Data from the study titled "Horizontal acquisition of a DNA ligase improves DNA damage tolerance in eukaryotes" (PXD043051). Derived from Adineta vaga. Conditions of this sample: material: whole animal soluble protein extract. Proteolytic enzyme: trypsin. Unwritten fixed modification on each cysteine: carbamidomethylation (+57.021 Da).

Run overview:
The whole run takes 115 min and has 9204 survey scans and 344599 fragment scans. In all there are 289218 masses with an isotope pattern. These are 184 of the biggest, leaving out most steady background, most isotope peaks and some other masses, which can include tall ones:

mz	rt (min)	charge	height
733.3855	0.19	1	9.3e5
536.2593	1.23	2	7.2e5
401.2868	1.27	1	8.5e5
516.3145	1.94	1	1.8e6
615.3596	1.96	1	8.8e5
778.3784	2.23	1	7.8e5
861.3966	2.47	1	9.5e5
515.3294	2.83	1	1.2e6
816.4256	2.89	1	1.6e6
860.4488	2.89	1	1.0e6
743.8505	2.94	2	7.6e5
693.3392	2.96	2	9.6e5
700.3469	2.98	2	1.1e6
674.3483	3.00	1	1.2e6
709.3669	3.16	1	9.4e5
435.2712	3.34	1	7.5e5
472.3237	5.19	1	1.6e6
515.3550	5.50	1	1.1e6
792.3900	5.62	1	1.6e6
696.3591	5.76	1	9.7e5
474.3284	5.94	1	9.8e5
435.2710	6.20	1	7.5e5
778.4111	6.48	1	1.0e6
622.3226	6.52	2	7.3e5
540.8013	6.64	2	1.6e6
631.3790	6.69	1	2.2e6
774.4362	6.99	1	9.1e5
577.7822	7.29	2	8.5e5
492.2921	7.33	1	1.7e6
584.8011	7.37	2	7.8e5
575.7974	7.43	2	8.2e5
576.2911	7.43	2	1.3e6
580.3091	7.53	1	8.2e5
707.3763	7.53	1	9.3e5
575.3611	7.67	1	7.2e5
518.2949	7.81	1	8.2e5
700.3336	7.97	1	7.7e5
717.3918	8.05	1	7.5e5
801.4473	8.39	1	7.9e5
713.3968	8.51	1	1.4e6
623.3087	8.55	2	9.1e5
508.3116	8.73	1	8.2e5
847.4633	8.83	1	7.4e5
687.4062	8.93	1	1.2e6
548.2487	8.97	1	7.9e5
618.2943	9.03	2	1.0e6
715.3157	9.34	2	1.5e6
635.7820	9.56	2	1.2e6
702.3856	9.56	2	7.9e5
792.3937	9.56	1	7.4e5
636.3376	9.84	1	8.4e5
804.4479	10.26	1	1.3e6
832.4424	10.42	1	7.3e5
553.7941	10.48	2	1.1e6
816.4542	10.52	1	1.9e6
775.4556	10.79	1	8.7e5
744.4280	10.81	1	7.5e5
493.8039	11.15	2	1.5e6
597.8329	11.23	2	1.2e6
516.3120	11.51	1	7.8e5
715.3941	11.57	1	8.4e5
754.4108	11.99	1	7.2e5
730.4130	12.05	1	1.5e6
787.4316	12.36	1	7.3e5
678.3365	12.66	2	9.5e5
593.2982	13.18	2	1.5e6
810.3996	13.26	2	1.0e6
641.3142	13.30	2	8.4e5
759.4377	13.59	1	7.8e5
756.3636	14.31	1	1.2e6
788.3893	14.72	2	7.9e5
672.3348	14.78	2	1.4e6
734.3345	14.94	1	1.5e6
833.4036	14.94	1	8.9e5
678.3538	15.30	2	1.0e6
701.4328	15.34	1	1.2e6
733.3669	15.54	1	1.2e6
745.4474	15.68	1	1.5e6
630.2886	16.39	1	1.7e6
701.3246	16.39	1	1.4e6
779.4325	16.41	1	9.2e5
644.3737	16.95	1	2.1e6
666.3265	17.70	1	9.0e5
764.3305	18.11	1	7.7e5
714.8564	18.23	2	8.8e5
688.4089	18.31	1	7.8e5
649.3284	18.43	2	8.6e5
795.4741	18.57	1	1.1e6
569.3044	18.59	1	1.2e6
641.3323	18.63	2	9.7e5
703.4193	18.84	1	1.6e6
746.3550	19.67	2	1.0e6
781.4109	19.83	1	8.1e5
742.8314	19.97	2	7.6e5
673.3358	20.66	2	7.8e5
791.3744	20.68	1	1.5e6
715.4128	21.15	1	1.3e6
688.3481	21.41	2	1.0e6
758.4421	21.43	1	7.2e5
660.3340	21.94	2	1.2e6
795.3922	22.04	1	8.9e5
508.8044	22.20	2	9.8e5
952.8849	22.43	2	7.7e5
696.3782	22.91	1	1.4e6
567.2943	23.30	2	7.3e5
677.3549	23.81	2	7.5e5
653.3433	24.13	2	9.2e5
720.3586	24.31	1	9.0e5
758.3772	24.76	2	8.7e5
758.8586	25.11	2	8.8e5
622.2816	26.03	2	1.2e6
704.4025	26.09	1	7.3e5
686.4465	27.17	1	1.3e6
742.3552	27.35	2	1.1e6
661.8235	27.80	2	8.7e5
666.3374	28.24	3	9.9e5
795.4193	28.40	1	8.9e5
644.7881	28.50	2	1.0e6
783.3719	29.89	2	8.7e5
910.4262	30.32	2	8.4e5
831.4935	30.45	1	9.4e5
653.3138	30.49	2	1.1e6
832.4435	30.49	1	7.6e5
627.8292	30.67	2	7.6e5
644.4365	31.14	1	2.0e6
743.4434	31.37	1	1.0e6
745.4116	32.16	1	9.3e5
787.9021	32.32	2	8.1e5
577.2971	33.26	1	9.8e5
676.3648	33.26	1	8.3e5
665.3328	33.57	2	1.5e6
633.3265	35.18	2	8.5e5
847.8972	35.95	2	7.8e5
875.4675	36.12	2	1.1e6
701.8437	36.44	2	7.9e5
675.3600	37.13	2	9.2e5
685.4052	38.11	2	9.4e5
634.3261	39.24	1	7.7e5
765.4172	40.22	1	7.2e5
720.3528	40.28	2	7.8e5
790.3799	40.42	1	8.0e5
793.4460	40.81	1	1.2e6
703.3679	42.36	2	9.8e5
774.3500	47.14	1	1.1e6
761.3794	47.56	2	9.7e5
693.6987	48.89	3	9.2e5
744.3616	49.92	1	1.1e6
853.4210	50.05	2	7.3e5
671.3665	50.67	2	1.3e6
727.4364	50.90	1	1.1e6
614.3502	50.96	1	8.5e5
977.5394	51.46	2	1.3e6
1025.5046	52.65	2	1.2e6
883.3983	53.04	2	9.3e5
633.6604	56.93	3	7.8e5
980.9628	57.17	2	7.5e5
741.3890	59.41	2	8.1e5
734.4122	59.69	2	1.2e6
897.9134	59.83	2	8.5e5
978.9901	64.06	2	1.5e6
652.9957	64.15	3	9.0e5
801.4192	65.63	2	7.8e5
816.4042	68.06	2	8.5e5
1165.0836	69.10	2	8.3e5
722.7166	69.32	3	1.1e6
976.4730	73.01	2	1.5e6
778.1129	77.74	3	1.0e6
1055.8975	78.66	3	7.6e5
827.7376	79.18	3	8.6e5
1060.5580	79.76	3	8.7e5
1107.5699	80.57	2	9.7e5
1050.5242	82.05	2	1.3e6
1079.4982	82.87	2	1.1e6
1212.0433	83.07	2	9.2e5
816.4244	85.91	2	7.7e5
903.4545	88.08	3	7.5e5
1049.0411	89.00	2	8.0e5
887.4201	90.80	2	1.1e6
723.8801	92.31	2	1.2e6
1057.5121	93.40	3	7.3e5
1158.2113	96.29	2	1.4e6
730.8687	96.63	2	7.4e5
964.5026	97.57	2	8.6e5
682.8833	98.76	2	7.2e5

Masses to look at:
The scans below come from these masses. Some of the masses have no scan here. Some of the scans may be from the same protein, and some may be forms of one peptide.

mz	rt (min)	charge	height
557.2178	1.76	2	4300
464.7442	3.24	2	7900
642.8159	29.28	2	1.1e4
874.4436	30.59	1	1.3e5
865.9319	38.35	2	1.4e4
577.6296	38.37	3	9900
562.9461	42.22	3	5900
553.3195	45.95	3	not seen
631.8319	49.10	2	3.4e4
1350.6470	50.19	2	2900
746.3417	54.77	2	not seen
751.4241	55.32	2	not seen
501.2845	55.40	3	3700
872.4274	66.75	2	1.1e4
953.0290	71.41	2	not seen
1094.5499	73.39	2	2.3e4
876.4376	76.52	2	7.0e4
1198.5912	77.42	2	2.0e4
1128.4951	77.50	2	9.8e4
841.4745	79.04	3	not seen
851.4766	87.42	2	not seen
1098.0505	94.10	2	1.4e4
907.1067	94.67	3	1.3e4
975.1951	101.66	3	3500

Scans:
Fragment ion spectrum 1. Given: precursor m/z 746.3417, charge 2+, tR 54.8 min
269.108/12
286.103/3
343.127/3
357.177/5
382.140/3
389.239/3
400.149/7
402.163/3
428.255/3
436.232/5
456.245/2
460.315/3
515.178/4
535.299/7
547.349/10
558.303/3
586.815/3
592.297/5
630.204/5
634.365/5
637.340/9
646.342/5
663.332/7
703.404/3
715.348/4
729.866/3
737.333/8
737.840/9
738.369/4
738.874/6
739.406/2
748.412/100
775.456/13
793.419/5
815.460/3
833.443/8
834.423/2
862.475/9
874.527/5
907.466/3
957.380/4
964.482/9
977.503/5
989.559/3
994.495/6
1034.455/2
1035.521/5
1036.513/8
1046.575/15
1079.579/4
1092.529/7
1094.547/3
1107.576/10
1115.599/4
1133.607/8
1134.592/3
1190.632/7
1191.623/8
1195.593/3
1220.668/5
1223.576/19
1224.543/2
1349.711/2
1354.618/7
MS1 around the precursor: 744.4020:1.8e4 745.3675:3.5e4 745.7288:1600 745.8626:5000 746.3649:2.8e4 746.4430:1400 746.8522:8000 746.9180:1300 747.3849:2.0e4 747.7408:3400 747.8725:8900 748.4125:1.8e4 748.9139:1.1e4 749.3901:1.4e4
Putative peptide: HMMDDDLVVFNR (0.99)
Fragment assignments: {"y10": 1223.576, "b2": 269.108, "y7": 862.475, "precursor-NH3++": 737.840, "precursor-H2O++": 737.333, "y9": 1092.529, "y11": 1354.618, "y4": 535.299, "b3": 400.149, "y3": 436.232, "y8": 977.503, "y5": 634.365, "b5": 630.204, "b4": 515.178, "b8": 957.380, "b3-H2O": 382.140}
Looks chimeric with: ADIGVAMGIAGSDVSK/2 at m/z 745.88, with b4 357.177, b5 456.245, y6 592.297, y7 663.332, b8 715.348, y9 833.443, y10 964.482, y11 1035.521, y12 1134.592

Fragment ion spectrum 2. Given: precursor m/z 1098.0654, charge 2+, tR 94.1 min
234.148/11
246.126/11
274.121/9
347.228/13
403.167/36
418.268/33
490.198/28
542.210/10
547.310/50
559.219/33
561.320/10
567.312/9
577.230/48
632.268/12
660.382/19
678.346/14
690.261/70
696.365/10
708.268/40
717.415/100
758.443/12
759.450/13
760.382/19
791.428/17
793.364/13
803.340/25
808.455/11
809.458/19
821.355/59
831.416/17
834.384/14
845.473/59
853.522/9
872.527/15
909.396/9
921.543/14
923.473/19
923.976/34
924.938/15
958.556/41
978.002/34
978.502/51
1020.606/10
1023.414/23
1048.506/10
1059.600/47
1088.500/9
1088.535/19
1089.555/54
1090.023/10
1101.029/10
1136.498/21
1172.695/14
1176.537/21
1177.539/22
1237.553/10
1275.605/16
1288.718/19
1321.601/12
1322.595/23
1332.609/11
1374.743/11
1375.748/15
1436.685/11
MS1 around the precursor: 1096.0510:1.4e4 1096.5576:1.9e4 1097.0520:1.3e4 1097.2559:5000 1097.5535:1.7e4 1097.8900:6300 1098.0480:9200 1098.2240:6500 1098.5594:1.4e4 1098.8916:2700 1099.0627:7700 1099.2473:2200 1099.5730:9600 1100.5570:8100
Putative peptide: unidentified

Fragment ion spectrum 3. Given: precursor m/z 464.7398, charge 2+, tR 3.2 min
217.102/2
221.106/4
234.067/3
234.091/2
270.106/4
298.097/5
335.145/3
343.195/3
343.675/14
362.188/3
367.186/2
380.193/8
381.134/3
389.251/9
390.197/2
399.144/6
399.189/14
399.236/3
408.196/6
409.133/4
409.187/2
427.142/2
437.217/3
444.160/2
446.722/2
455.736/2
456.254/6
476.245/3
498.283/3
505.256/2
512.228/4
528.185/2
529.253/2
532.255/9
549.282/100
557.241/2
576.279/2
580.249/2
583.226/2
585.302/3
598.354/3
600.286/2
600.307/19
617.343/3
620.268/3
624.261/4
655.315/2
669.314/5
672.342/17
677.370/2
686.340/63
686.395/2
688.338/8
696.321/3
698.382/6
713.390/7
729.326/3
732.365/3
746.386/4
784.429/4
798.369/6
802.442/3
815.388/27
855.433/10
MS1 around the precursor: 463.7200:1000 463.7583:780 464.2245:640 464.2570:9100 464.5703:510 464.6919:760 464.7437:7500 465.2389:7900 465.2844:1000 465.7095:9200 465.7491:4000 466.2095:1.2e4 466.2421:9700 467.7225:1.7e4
Putative peptide: LEHCTLR (0.75)
Fragment assignments: {"y4": 549.282, "y5": 686.340, "y6": 815.388, "y5++": 343.675, "y6-H2O++": 399.189, "y4-NH3": 532.255, "y3": 389.251, "b3": 380.193, "y6++": 408.196, "int. HCT": 399.144, "int. HC": 298.097, "y5-NH3": 669.314, "int. HCTL": 512.228, "int. EHC-H2O": 409.133, "int. HCT-H2O": 381.134, "int. EHCT": 528.185, "precursor-H2O++": 455.736, "int. EHC": 427.142}

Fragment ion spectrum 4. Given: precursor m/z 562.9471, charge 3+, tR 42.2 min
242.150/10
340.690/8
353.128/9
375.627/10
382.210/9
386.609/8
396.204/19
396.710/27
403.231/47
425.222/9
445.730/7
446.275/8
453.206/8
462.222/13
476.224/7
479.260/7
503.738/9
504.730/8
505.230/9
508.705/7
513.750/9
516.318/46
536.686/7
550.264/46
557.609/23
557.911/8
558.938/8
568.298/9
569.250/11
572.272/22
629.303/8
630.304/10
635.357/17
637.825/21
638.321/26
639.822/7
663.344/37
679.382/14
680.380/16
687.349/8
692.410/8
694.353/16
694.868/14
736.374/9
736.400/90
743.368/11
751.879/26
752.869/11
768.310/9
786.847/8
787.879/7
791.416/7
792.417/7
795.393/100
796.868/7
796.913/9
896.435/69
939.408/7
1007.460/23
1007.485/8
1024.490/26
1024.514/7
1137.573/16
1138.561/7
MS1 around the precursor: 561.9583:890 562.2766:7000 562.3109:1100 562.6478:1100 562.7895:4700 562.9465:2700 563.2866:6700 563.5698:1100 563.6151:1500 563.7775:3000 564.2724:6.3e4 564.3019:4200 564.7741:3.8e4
Putative peptide: PSDLHLQCGYIVER (0.99)
Fragment assignments: {"y13++": 795.393, "y6": 736.400, "y7": 896.435, "y3": 403.231, "y4": 516.318, "b5": 550.264, "b6": 663.344, "y12++": 751.879, "y8": 1024.490, "y8-NH3": 1007.460, "y10++": 637.825, "b7++": 396.204, "a6": 635.357, "y11++": 694.353, "y9": 1137.573, "y5": 679.382, "y12-NH3++": 743.368, "int. LQ": 242.150, "b9++ iso1": 505.230, "y8-H2O++": 503.738, "b9++": 504.730, "y10-NH3++": 629.303, "int. DLHL": 479.260, "b8++": 476.224, "b7 iso1": 792.417, "b7": 791.416}

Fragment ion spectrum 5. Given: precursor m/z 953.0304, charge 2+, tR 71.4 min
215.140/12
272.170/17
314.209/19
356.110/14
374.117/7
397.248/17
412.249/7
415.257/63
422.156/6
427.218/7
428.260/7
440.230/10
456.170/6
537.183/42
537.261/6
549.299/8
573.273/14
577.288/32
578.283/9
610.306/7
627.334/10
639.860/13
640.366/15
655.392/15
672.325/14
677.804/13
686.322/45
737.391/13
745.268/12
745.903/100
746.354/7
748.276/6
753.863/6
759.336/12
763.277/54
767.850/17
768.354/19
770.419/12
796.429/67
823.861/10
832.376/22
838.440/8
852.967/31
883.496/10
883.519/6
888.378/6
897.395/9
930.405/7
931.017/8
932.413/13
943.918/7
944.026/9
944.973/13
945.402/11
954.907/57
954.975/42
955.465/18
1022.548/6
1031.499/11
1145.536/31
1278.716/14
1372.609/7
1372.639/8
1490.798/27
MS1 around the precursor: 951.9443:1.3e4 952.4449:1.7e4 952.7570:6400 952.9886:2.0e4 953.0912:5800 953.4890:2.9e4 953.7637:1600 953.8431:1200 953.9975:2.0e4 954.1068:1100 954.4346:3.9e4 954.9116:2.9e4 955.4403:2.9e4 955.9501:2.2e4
Putative peptide: TVITPDPNLAIDQVGVPR (0.99)
Fragment assignments: {"y14++": 745.903, "y15++": 796.429, "b4": 415.257, "y16++": 852.967, "y14": 1490.798, "b3": 314.209, "y2": 272.170, "b4-H2O": 397.248, "y12++ iso1": 640.366, "y6": 655.392, "y12": 1278.716, "y14-NH3++": 737.391, "y12++": 639.860, "y7": 770.419, "b6": 627.334, "y8": 883.496, "precursor-H2O++": 944.026, "b8": 838.440, "int. ITPD": 427.218, "y4": 428.260, "b10": 1022.548}

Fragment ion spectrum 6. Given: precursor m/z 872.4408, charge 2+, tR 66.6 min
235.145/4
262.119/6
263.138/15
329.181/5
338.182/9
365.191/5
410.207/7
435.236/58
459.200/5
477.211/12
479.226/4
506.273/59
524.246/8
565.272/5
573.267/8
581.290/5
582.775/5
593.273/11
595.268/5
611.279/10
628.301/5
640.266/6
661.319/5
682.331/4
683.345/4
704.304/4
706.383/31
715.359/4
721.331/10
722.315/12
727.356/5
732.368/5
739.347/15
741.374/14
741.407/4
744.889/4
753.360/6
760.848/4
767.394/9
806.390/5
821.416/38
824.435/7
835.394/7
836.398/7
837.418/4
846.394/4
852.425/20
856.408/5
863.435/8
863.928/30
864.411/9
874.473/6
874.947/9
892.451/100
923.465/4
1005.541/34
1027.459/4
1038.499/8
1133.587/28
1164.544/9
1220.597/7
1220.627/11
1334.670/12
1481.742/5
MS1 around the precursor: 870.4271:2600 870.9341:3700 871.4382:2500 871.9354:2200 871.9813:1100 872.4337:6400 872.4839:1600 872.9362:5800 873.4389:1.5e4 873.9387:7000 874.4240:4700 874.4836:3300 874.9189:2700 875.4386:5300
Putative peptide: VYFNSQIADSIAPYR (0.99)
Fragment assignments: {"y8": 892.451, "y4": 506.273, "y3": 435.236, "y7": 821.416, "y9": 1005.541, "y6": 706.383, "precursor-NH3++": 863.928, "y10": 1133.587, "b7": 852.425, "b2": 263.138, "b6": 739.347, "y13++": 741.374, "y12": 1334.670, "int. FNSQ": 477.211, "b6-NH3": 722.315, "y11": 1220.627, "b5-H2O": 593.273, "b5": 611.279, "b6-H2O": 721.331, "y2": 338.182, "b9": 1038.499, "b4": 524.246, "precursor-H2O++": 863.435, "b7-NH3 iso1": 836.398, "b7-NH3": 835.394, "b3": 410.207, "a7": 824.435, "b11-H2O": 1220.597, "int. FN": 262.119, "y13-H2O++": 732.368, "int. SQI": 329.181, "y13": 1481.742, "a2": 235.145, "b8": 923.465}

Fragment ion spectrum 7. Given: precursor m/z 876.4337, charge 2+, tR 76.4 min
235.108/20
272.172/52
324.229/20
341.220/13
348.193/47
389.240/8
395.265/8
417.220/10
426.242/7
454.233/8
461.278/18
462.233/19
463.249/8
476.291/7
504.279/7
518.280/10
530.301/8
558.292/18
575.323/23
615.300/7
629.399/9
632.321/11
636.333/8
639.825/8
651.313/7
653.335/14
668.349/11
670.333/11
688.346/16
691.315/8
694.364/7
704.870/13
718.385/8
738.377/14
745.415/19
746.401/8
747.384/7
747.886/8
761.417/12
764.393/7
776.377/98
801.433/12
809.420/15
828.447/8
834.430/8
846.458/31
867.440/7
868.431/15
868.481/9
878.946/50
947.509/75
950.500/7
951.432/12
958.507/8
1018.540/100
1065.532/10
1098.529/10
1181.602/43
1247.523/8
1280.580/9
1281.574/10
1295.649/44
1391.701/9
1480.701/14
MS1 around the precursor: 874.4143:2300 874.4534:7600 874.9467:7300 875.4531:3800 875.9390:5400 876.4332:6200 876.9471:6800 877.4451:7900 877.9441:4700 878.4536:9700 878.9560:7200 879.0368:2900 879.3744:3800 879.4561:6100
Putative peptide: SIPDQICHILGMDPR (0.90)
Fragment assignments: {"y13++": 776.377, "y2": 272.172, "y6": 688.346, "b13": 1480.701, "b8": 951.432, "y7": 801.433, "y11++": 670.333, "y9": 1098.529, "b6-H2O": 636.333, "int. IPDQ": 454.233, "precursor-H2O++": 867.440}

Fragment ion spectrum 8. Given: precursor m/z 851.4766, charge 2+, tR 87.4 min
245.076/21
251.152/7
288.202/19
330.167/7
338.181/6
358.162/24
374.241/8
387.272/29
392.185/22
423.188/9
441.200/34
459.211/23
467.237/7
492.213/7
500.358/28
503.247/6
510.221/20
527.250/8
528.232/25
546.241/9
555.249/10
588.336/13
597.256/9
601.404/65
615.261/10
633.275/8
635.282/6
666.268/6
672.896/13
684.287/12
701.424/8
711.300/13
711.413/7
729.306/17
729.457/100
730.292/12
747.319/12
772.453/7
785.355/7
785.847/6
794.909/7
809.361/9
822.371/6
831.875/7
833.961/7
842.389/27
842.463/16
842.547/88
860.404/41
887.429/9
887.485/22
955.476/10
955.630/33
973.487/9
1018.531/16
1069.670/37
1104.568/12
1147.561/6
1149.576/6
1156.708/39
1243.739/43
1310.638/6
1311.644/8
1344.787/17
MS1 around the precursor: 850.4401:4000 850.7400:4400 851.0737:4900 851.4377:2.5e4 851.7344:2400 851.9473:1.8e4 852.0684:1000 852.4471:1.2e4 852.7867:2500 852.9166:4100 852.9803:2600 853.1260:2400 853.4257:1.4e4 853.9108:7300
Putative peptide: EDLTSSNLLQTLVLR (0.99)
Fragment assignments: {"y6": 729.457, "y7": 842.547, "y5": 601.404, "y11": 1243.739, "b8": 860.404, "y10": 1156.708, "y9": 1069.670, "b4-H2O": 441.200, "y8": 955.630, "y3": 387.272, "y4": 500.358, "b8-H2O": 842.389, "b5-H2O": 528.232, "b3": 358.162, "b4": 459.211, "b2": 245.076, "y2": 288.202, "b7-H2O": 729.306, "y12": 1344.787, "precursor-H2O++": 842.463, "y12++": 672.896, "b7": 747.319, "b7-NH3": 730.292, "b9-H2O": 955.476, "b6-H2O": 615.261, "b5": 546.241, "b9": 973.487, "b6": 633.275, "a3": 330.167}

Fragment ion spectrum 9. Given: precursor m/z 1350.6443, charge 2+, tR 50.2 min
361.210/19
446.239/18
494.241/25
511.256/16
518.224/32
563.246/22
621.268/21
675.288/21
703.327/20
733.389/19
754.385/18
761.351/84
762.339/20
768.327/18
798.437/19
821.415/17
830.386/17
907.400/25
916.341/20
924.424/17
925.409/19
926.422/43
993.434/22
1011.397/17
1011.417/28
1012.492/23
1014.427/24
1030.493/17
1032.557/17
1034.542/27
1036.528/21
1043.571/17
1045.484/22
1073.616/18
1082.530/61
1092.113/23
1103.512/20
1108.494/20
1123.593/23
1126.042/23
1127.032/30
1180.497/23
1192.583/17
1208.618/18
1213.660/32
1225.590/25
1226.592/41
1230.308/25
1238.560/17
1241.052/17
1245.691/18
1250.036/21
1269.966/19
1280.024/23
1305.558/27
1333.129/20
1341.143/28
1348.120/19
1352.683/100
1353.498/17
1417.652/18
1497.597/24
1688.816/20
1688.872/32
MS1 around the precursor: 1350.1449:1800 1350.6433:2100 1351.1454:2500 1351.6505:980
Putative peptide: YSPTSPQYSPQSPASSTISSSISSPR selected as M+1 (0.90)
Fragment assignments: {"b7": 761.351, "y21++": 1082.530, "y17": 1688.872, "b5-H2O": 518.224, "precursor-H2O++": 1341.143, "y10": 1034.542, "b12-H2O": 1305.558, "b8-NH3": 907.400, "y22++": 1126.042, "b9-H2O": 993.434, "b10": 1108.494, "y7": 733.389, "y4": 446.239, "y12": 1208.618, "b8": 924.424, "int. PTSPQ": 511.256}

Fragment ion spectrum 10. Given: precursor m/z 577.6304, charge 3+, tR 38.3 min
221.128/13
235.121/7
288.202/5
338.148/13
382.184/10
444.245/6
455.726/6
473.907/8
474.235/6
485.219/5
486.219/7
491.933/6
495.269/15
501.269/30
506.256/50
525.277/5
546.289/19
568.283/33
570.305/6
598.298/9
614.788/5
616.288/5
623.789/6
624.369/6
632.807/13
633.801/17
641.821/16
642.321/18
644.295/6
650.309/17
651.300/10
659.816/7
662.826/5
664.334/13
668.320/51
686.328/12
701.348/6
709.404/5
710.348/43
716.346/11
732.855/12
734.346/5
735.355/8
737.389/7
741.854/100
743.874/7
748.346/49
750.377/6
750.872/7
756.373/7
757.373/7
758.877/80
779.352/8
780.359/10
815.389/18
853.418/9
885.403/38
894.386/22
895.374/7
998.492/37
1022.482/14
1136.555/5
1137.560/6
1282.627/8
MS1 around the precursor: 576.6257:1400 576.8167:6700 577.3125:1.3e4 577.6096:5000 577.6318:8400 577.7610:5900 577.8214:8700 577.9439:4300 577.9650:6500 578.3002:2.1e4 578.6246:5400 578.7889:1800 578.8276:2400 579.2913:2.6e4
Putative peptide: TLPHFIKDDYGPEAK (0.99)
Fragment assignments: {"y13++": 758.877, "y13+++": 506.256, "y12++": 710.348, "y10++": 568.283, "y5": 501.269, "y8": 894.386, "y11++ iso1": 642.321, "y11++": 641.821, "int. LPHF": 495.269, "y9": 1022.482, "y6": 664.334, "y11-H2O++": 632.807, "y7": 779.352, "y11": 1282.627, "b13++": 757.373, "y4": 444.245, "y12-H2O++": 701.348, "b6": 709.404, "b9-H2O++": 525.277}
Looks chimeric with: TFFAEHLHSDEEIR/3 at m/z 577.61, with y2 288.202, y4 546.289, y6 748.346, y7 885.403, y8 998.492

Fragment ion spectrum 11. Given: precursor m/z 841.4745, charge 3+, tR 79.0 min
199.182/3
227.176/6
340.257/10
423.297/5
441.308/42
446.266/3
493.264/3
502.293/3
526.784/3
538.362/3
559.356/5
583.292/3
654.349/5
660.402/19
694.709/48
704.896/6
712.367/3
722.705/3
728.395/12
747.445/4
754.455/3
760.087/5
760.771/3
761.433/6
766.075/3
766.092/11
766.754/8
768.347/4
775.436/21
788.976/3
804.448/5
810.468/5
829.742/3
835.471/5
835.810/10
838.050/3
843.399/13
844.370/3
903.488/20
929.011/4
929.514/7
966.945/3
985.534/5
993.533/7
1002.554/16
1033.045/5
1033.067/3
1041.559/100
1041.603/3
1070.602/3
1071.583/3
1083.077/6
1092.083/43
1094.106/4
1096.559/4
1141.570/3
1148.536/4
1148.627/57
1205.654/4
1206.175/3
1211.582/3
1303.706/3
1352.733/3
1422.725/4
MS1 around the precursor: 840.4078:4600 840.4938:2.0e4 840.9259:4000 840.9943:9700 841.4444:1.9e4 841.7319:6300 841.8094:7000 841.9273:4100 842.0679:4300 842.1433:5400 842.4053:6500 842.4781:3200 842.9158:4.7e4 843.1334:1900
Putative peptide: LIITPQSNRPVMGIVQDTLTAVR (0.99)
Fragment assignments: {"y19++": 1041.559, "y21++": 1148.627, "y20++": 1092.083, "b4": 441.308, "y7": 775.436, "y8": 903.488, "y6": 660.402, "y9": 1002.554, "y20+++": 728.395, "b3": 340.257, "precursor-NH3+++": 835.810, "y17++ iso1": 929.514, "b2": 227.176, "y20-H2O++": 1083.077, "b15++": 810.468, "b4-H2O": 423.297, "precursor-H2O+++": 835.471, "y9-NH3": 985.534, "y5": 559.356, "y19-NH3++": 1033.045, "y17++": 929.011, "y4": 446.266, "a2": 199.182, "y12": 1303.706, "y9-NH3++": 493.264, "b5": 538.362, "int. PQSNR": 583.292}

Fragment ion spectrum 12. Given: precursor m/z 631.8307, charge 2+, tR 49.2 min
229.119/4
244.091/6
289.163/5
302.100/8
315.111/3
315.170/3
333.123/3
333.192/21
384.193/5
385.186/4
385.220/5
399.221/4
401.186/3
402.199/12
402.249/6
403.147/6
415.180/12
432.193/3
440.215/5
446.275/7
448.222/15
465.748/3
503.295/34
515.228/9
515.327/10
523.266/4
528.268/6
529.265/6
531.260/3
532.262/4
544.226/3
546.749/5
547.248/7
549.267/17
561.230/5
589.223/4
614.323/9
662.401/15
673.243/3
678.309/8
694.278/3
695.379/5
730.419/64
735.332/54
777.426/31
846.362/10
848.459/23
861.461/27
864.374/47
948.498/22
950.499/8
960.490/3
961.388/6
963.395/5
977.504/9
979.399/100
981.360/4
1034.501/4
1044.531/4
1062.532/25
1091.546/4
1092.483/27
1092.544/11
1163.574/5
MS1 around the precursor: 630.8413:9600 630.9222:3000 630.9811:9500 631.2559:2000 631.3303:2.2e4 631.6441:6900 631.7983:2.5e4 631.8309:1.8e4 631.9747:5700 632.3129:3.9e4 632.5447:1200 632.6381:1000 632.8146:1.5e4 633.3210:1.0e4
Putative peptide: SINSMVQGITGR (0.99)
Fragment assignments: {"y7": 730.419, "y5": 503.295, "y8": 861.461, "y10": 1062.532, "y9": 948.498, "y3": 333.192, "b4": 402.199, "y6-NH3": 614.323, "b5-H2O": 515.228, "y4": 446.275, "b4-H2O": 384.193, "y10-NH3++": 523.266, "y10-H2O": 1044.531, "int. NSMV": 432.193, "b3": 315.170, "y9-H2O++": 465.748, "int. NSM-H2O": 315.111, "int. NSM": 333.123}
Looks chimeric with: VANEADFILNR/2 at m/z 631.33, with y2 289.163, y3 402.249, y4 515.327, y5 662.401, y6 777.426, y7 848.459, y8 977.504, y9 1091.546

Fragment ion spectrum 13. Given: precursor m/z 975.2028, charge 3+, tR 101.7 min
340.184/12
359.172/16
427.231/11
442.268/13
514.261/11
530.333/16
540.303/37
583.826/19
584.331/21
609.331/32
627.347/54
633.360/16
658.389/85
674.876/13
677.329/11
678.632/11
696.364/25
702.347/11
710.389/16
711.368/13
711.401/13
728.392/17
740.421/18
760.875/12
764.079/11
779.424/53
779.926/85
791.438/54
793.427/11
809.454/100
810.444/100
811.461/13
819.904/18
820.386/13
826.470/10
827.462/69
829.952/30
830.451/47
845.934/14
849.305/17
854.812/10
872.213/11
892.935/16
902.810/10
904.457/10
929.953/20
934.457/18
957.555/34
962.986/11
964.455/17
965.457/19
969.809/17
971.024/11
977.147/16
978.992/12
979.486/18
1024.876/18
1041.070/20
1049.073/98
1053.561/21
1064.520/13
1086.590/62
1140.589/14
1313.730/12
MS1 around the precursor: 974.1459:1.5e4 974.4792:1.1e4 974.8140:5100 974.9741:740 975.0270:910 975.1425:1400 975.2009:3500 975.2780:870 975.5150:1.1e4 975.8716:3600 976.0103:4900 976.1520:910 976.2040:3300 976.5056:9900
Putative peptide: SIAQNLTVPEIVTPFNIEWLQELIR (0.99)
Fragment assignments: {"b8-H2O": 809.454, "b8-NH3": 810.444, "y17++": 1049.073, "y5": 658.389, "y12++ iso1": 779.926, "b8": 827.462, "y8": 1086.590, "b6": 627.347, "y12++": 779.424, "y13++ iso1": 830.451, "int. PEIVT": 540.303, "y7": 957.555, "b6-H2O": 609.331, "y13++": 829.952, "b10": 1053.561, "b7": 728.392, "int. PFN": 359.172, "y4": 530.333, "b7-H2O": 710.389, "b7-NH3": 711.368, "int. PEI": 340.184, "y10": 1313.730, "b5": 514.261, "int. IAQN": 427.231}

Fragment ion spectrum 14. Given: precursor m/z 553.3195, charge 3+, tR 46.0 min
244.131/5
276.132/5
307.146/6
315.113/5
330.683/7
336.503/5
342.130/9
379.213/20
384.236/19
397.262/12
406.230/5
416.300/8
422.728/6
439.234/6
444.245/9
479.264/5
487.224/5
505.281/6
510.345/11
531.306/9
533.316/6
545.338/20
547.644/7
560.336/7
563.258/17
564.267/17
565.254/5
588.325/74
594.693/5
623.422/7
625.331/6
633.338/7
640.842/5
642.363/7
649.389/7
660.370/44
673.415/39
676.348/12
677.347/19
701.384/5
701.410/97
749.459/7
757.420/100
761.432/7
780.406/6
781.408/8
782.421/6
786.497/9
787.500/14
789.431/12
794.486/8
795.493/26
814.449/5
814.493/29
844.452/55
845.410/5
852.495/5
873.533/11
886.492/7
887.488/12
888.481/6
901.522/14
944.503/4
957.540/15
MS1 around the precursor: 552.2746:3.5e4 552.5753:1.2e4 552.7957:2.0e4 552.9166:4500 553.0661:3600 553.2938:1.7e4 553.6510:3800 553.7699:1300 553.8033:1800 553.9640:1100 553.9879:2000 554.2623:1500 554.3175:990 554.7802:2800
Putative peptide: RVQFGILSPDEIKR (0.99)
Fragment assignments: {"y6": 757.420, "b6": 701.410, "b5": 588.325, "y7": 844.452, "y5": 660.370, "a6": 673.415, "b7": 814.493, "y4": 545.338, "y6++": 379.213, "b3": 384.236, "y8": 957.540, "b8": 901.522, "a8": 873.533, "b4": 531.306, "a7": 786.497, "int. PDE": 342.130, "y3": 416.300, "precursor-NH3+++": 547.644, "y5++": 330.683, "y5-H2O": 642.363, "y7++": 422.728, "int. QF": 276.132, "y8++": 479.264}
Looks chimeric with: CGPLIDLCR/2 at m/z 552.27, with b3 315.113, y4 563.258, y5 676.348, y6 789.431

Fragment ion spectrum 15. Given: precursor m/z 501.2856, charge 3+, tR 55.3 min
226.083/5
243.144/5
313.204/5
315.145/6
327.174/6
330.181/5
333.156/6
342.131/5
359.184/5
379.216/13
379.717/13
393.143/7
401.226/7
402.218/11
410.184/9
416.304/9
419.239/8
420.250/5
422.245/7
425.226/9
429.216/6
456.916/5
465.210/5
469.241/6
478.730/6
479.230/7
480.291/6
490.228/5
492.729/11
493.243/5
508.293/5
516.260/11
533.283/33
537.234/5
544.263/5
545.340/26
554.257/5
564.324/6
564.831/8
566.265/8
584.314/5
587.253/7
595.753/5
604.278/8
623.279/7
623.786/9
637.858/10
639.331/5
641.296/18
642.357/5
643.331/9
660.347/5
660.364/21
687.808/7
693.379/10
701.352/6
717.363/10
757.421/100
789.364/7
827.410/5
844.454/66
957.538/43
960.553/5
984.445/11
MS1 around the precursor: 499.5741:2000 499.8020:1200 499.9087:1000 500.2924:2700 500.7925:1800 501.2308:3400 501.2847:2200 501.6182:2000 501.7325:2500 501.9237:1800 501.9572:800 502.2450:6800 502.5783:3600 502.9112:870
Against scan 14, this peptide measures about 156.10 Da lighter. Recurring here: that scan's y3, y4, y5, y6, y6++, y7 and y8.
Putative peptide: VQFGILSPDEIKR (0.99)
Fragment assignments: {"y6": 757.421, "y7": 844.454, "y8": 957.538, "y4": 545.340, "y5": 660.364, "y6++": 379.216, "y11++": 637.858, "y12-NH3++": 693.379, "y3": 416.304, "y10++": 564.324, "int. QFG": 333.156, "int. PDE": 342.131, "y5-H2O": 642.357}

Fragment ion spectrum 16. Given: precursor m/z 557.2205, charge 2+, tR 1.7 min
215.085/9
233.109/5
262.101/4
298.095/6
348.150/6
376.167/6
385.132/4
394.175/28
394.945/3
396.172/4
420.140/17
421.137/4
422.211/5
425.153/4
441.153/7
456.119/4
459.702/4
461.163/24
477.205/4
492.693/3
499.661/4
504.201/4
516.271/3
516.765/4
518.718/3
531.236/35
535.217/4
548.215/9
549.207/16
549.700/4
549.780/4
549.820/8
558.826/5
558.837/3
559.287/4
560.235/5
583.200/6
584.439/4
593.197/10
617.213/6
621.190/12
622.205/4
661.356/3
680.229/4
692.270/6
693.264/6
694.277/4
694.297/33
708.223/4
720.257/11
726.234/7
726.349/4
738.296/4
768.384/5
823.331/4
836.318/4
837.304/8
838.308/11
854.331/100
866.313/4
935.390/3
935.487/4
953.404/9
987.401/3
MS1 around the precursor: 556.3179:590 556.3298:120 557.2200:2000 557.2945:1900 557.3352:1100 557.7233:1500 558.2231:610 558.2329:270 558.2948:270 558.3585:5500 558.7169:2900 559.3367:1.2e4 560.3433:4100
Putative peptide: CVCYHCSK (0.99)
Fragment assignments: {"y6": 854.331, "y4": 531.236, "y5": 694.297, "y3": 394.175, "int. CYH": 461.163, "b3": 420.140, "int. CYHC": 621.190, "b5": 720.257, "precursor-H2O++": 548.215, "y7": 953.404, "y6-NH3": 837.304, "int. HC": 298.095, "a5": 692.270, "b4": 583.200, "y3-H2O": 376.167, "y7++": 477.205, "y6-H2O": 836.318, "int. HCS": 385.132, "y7-H2O": 935.390}

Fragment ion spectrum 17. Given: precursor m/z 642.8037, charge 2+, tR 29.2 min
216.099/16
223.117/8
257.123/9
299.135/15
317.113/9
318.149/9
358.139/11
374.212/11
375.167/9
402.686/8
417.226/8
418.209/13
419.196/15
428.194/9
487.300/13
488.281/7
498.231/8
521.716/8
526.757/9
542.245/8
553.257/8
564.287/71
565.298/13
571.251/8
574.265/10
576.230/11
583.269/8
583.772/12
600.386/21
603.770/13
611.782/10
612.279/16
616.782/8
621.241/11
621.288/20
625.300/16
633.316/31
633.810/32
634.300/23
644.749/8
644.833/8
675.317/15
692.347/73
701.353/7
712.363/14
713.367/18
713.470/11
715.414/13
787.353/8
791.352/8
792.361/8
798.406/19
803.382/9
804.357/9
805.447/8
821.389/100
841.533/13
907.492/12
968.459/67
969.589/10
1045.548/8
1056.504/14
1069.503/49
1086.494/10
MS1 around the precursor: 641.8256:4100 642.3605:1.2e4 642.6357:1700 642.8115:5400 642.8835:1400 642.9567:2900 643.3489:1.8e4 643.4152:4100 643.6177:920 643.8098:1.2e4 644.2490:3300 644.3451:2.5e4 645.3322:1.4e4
Putative peptide: TNTFEQFNQR (0.99)
Fragment assignments: {"y6": 821.389, "y5": 692.347, "y4": 564.287, "y7": 968.459, "y8": 1069.503, "b2": 216.099, "y5-NH3": 675.317, "b3-H2O": 299.135, "y9-H2O++ iso1": 583.772, "b5-NH3": 576.230, "y6-NH3": 804.357, "y6-H2O": 803.382, "y9-H2O++": 583.269, "y6-NH3++": 402.686}

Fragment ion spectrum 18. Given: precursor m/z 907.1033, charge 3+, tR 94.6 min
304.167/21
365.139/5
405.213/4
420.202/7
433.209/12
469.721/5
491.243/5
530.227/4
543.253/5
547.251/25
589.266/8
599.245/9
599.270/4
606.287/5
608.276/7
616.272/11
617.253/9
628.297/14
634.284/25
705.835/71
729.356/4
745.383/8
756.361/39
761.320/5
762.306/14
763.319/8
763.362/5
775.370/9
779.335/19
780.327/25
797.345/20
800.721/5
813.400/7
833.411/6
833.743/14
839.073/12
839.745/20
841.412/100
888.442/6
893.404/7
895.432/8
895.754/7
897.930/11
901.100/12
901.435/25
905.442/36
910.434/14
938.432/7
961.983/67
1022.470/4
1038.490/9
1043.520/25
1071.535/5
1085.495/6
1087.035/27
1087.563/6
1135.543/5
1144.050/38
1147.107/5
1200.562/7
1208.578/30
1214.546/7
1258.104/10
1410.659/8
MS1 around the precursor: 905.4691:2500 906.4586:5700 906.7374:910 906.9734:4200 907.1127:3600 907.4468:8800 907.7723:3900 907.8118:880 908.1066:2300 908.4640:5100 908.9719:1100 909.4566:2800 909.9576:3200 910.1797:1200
Putative peptide: GFVENSYLQGLTPVEFYFHAMGGR (0.99)
Fragment assignments: {"y15++": 841.412, "y12++": 705.835, "y17++": 961.983, "y13++": 756.361, "y20++": 1144.050, "y16++": 905.442, "b11": 1208.578, "y19++": 1087.035, "b5": 547.251, "precursor-NH3+++": 901.435, "b6": 634.284, "b7-NH3": 780.327, "y18++": 1043.520, "b3": 304.167, "b7": 797.345, "b7-H2O": 779.335, "y6": 628.297, "b8": 910.434, "y22+++": 839.073, "b4": 433.209, "precursor-H2O+++": 901.100, "b6-H2O": 616.272, "y22++": 1258.104, "b6-NH3": 617.253, "b9": 1038.490, "y7": 775.370, "y12": 1410.659, "y4": 420.202, "b8-NH3": 893.404, "y10": 1214.546, "y8": 938.432, "y9": 1085.495, "a6": 606.287, "y5": 491.243, "y8++": 469.721, "y20-NH3++": 1135.543, "y9++": 543.253, "b5-NH3": 530.227, "y10-NH3++": 599.270, "a4": 405.213}

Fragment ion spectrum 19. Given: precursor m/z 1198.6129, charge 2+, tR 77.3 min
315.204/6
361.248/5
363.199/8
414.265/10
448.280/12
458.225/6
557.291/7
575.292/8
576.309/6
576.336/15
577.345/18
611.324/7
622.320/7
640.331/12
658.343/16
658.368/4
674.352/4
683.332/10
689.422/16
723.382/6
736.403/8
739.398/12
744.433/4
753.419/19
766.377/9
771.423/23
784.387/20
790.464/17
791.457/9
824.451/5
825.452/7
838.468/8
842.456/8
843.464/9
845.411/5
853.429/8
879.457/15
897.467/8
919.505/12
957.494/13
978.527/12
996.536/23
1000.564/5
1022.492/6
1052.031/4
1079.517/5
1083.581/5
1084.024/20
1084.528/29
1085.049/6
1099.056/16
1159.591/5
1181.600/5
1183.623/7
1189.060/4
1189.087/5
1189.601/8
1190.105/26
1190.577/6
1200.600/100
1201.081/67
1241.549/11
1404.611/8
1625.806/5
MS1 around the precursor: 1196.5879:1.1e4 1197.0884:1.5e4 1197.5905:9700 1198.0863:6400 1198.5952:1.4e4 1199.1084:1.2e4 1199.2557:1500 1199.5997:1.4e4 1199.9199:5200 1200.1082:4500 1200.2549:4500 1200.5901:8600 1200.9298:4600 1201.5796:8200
Putative peptide: SIGIADTIADQQTYETIQSTIK (0.99)
Fragment assignments: {"precursor-NH3++": 1190.105, "b8": 771.423, "b8-H2O": 753.419, "y7": 790.464, "b7": 658.343, "y6": 689.422, "y5": 576.336, "b10": 957.494, "y8": 919.505, "y4": 448.280, "b7-H2O": 640.331, "precursor-H2O++": 1189.601, "b9": 842.456, "b6": 557.291, "y10": 1183.623, "b9-H2O": 824.451, "y14": 1625.806, "y3": 361.248}

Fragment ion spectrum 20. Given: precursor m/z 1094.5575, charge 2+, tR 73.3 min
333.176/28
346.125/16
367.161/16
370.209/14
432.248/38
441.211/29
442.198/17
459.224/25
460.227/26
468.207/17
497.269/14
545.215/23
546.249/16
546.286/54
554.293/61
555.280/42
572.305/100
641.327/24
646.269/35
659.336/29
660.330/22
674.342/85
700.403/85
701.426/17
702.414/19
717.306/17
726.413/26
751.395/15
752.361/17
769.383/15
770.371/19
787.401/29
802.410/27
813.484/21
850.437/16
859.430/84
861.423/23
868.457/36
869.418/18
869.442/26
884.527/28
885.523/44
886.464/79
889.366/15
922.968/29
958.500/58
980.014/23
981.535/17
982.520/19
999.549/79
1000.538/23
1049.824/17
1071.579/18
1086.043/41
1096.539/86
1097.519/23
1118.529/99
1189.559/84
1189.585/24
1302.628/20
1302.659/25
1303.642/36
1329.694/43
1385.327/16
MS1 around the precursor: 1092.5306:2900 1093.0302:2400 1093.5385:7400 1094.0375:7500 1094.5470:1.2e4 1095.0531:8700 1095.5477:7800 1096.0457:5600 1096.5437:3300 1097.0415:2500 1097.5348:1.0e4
Putative peptide: GSSINISQVIACVGQQNVEGK (0.99)
Fragment assignments: {"b6": 572.305, "y10": 1118.529, "y6": 674.342, "y11": 1189.559, "y8": 859.430, "b9": 886.464, "b10": 999.549, "b6-H2O": 554.293, "y9": 958.500, "y5": 546.286, "b13": 1329.694, "b6-NH3": 555.280, "precursor-NH3++": 1086.043, "y4": 432.248, "b9-H2O": 868.457, "b5-H2O": 441.211, "b7": 659.336, "b8": 787.401, "y3": 333.176, "y7": 802.410, "b9-NH3": 869.442, "b5": 459.224, "y12": 1302.659, "b7-H2O": 641.327, "b8-NH3": 770.371, "b10-NH3": 982.520, "b5-NH3": 442.198, "b10-H2O": 981.535, "b8-H2O": 769.383}

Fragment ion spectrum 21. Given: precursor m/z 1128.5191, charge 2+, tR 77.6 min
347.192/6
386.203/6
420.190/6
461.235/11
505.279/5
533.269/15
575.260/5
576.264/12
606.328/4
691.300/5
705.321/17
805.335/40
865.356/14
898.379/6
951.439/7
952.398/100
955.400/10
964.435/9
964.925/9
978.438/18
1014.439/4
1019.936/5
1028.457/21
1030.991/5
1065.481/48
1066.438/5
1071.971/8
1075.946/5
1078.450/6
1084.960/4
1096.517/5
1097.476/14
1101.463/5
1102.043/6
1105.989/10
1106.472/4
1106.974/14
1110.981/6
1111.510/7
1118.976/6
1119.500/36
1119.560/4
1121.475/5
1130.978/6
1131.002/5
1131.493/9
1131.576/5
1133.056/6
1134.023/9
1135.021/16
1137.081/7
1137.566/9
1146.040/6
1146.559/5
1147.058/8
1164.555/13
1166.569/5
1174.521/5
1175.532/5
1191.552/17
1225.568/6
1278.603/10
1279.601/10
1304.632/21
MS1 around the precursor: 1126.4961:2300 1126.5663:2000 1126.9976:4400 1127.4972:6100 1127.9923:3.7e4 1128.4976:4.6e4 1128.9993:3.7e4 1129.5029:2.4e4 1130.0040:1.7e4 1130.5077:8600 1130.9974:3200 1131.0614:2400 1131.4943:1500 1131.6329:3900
Putative peptide: ISQGFGDCLNVIFNDDNAEK (0.99)
Fragment assignments: {"y8": 952.398, "y9": 1065.481, "y7": 805.335, "precursor-H2O++": 1119.500, "b12": 1304.632, "y18++": 1028.457, "b9": 978.438, "b7": 705.321, "b11": 1191.552, "b5": 533.269, "b8": 865.356, "y10": 1164.555, "y5": 576.264, "y4": 461.235, "y11 iso1": 1279.601, "y11": 1278.603, "y17++": 964.435, "y19++": 1071.971, "y3": 347.192, "b4": 386.203, "int. SQGF": 420.190, "b11-NH3 iso1": 1175.532, "b11-NH3": 1174.521, "y6": 691.300, "y10-H2O": 1146.559, "y18-NH3++": 1019.936, "a5": 505.279}

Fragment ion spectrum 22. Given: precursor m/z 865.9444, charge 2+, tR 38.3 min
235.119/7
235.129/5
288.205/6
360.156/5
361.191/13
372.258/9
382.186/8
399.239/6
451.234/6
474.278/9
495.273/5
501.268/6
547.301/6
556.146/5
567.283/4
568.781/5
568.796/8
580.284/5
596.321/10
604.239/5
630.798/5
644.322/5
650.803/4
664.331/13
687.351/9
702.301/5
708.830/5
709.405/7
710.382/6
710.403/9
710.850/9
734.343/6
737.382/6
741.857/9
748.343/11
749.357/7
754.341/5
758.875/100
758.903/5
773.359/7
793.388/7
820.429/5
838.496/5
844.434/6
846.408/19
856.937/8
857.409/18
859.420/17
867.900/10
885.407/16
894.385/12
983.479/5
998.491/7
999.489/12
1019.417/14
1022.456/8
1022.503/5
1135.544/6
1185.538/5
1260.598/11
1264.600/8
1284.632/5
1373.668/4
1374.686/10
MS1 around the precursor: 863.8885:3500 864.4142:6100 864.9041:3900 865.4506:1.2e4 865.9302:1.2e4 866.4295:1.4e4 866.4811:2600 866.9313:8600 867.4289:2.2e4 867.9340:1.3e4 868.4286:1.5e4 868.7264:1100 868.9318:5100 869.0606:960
Same neutral mass as scan 10, in a different charge state and at about the same time. Shared peaks include scan 10's b6, y5, y6, y8 and y13++.
Putative peptide: TLPHFIKDDYGPEAK (0.99)
Fragment assignments: {"y13++": 758.875, "y6": 664.331, "y8": 894.385, "b5": 596.321, "int. PHF": 382.186, "precursor-H2O++": 856.937, "b6": 709.405, "y5": 501.268, "int. LPHF": 495.273, "b11++": 644.322}
Looks chimeric with: TFFAEHLHSDEEIR/2 at m/z 865.91, with y2 288.205, y6 748.343, y7 885.407, b8 983.479, y8 998.491, y9 1135.544, b10 1185.538, y10 1264.600

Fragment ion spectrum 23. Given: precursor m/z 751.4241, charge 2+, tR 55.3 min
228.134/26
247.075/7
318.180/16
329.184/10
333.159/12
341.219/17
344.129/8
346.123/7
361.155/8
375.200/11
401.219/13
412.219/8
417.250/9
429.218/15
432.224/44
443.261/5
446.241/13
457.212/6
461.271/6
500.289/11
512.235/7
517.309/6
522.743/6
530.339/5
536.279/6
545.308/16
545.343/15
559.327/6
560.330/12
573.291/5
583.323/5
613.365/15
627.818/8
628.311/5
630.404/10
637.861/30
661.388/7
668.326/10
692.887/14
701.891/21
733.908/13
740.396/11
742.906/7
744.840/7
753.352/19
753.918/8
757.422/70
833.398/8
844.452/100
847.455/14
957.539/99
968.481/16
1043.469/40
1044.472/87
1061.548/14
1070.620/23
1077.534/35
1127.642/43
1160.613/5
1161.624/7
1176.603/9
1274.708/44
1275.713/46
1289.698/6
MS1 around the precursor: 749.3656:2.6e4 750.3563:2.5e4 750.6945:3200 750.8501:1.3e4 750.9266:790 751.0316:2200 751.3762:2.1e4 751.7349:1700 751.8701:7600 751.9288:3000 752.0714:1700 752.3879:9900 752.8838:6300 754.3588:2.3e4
Same neutral mass as scan 15, at another charge and at about the same time. Shared peaks include that scan's y4, y6, y7, y8 and y11++.
Putative peptide: VQFGILSPDEIKR (0.99)
Fragment assignments: {"y7": 844.452, "y8": 957.539, "y6": 757.422, "y11 iso1": 1275.713, "y11": 1274.708, "b4": 432.224, "y10": 1127.642, "y11++": 637.861, "b2": 228.134, "y9": 1070.620, "y12++": 701.891, "b5": 545.308, "int. FGI": 318.180, "y4": 545.343, "y12-H2O++": 692.887, "int. QFGI": 446.241, "y6-NH3": 740.396, "b3": 375.200, "precursor-NH3++": 742.906}

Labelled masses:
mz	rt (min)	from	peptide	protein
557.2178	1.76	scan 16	CVCYHCSK	a variant or close relative of DNA-directed RNA polymerase subunit (A0A815QXZ0)
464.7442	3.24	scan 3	LEHCTLR (uncertain)	DNA-directed RNA polymerase subunit (A0A815QXZ0), if the peptide is right
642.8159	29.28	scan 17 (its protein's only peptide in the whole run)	TNTFEQFNQR	Ricin B lectin domain-containing protein (A0A814WT69) (rests on one peptide)
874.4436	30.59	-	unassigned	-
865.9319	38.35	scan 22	TLPHFIKDDYGPEAK	DNA-directed RNA polymerase subunit (A0A815QXZ0)
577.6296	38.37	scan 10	TLPHFIKDDYGPEAK	DNA-directed RNA polymerase subunit (A0A815QXZ0)
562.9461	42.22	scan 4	PSDLHLQCGYIVER	a variant or close relative of DNA-directed RNA polymerase subunit (A0A815QXZ0)
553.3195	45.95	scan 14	RVQFGILSPDEIKR	DNA-directed RNA polymerase subunit (A0A815QXZ0)
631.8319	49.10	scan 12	SINSMVQGITGR	Large proline-rich protein BAG6 (A0A815AQT1)
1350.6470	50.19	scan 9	YSPTSPQYSPQSPASSTISSSISSPR selected as M+1	a variant or close relative of DNA-directed RNA polymerase subunit (A0A815QXZ0)
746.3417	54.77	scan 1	HMMDDDLVVFNR	DNA-directed RNA polymerase subunit (A0A815QXZ0)
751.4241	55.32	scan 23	VQFGILSPDEIKR	DNA-directed RNA polymerase subunit (A0A815QXZ0)
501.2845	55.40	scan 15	VQFGILSPDEIKR	DNA-directed RNA polymerase subunit (A0A815QXZ0)
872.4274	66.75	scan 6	VYFNSQIADSIAPYR	a variant or close relative of DNA-directed RNA polymerase subunit (A0A815QXZ0)
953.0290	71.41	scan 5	TVITPDPNLAIDQVGVPR	DNA-directed RNA polymerase subunit (A0A815QXZ0)
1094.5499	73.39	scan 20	GSSINISQVIACVGQQNVEGK	DNA-directed RNA polymerase subunit (A0A815QXZ0)
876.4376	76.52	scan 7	SIPDQICHILGMDPR	DNA-directed RNA polymerase subunit (A0A815QXZ0)
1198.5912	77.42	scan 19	SIGIADTIADQQTYETIQSTIK	DNA-directed RNA polymerase subunit (A0A815QXZ0)
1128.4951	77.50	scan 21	ISQGFGDCLNVIFNDDNAEK	DNA-directed RNA polymerase subunit (A0A815QXZ0)
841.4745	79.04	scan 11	LIITPQSNRPVMGIVQDTLTAVR	DNA-directed RNA polymerase subunit (A0A815QXZ0)
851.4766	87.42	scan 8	EDLTSSNLLQTLVLR	Large proline-rich protein BAG6 (A0A815AQT1)
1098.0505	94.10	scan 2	unassigned	-
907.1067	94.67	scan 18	GFVENSYLQGLTPVEFYFHAMGGR	DNA-directed RNA polymerase subunit (A0A815QXZ0)
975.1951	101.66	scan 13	SIAQNLTVPEIVTPFNIEWLQELIR	DNA-directed RNA polymerase subunit (A0A815QXZ0)

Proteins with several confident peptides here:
- Scans 1, 4, 5, 6, 7, 9, 10, 11, 13, 14, 15, 16, 18, 19, 20, 21, 22 and 23: 16 peptides of DNA-directed RNA polymerase subunit (EDS130_LOCUS40686, A0A815QXZ0, Adineta ricciae) or of its close relatives. Scan 3 may belong here too.
- Scans 8 and 12: 2 peptides of Large proline-rich protein BAG6 (XAT740_LOCUS26881, A0A815AQT1, Adineta ricciae). These scans cover residues 968-979 and 1373-1387 of its 1459 residues.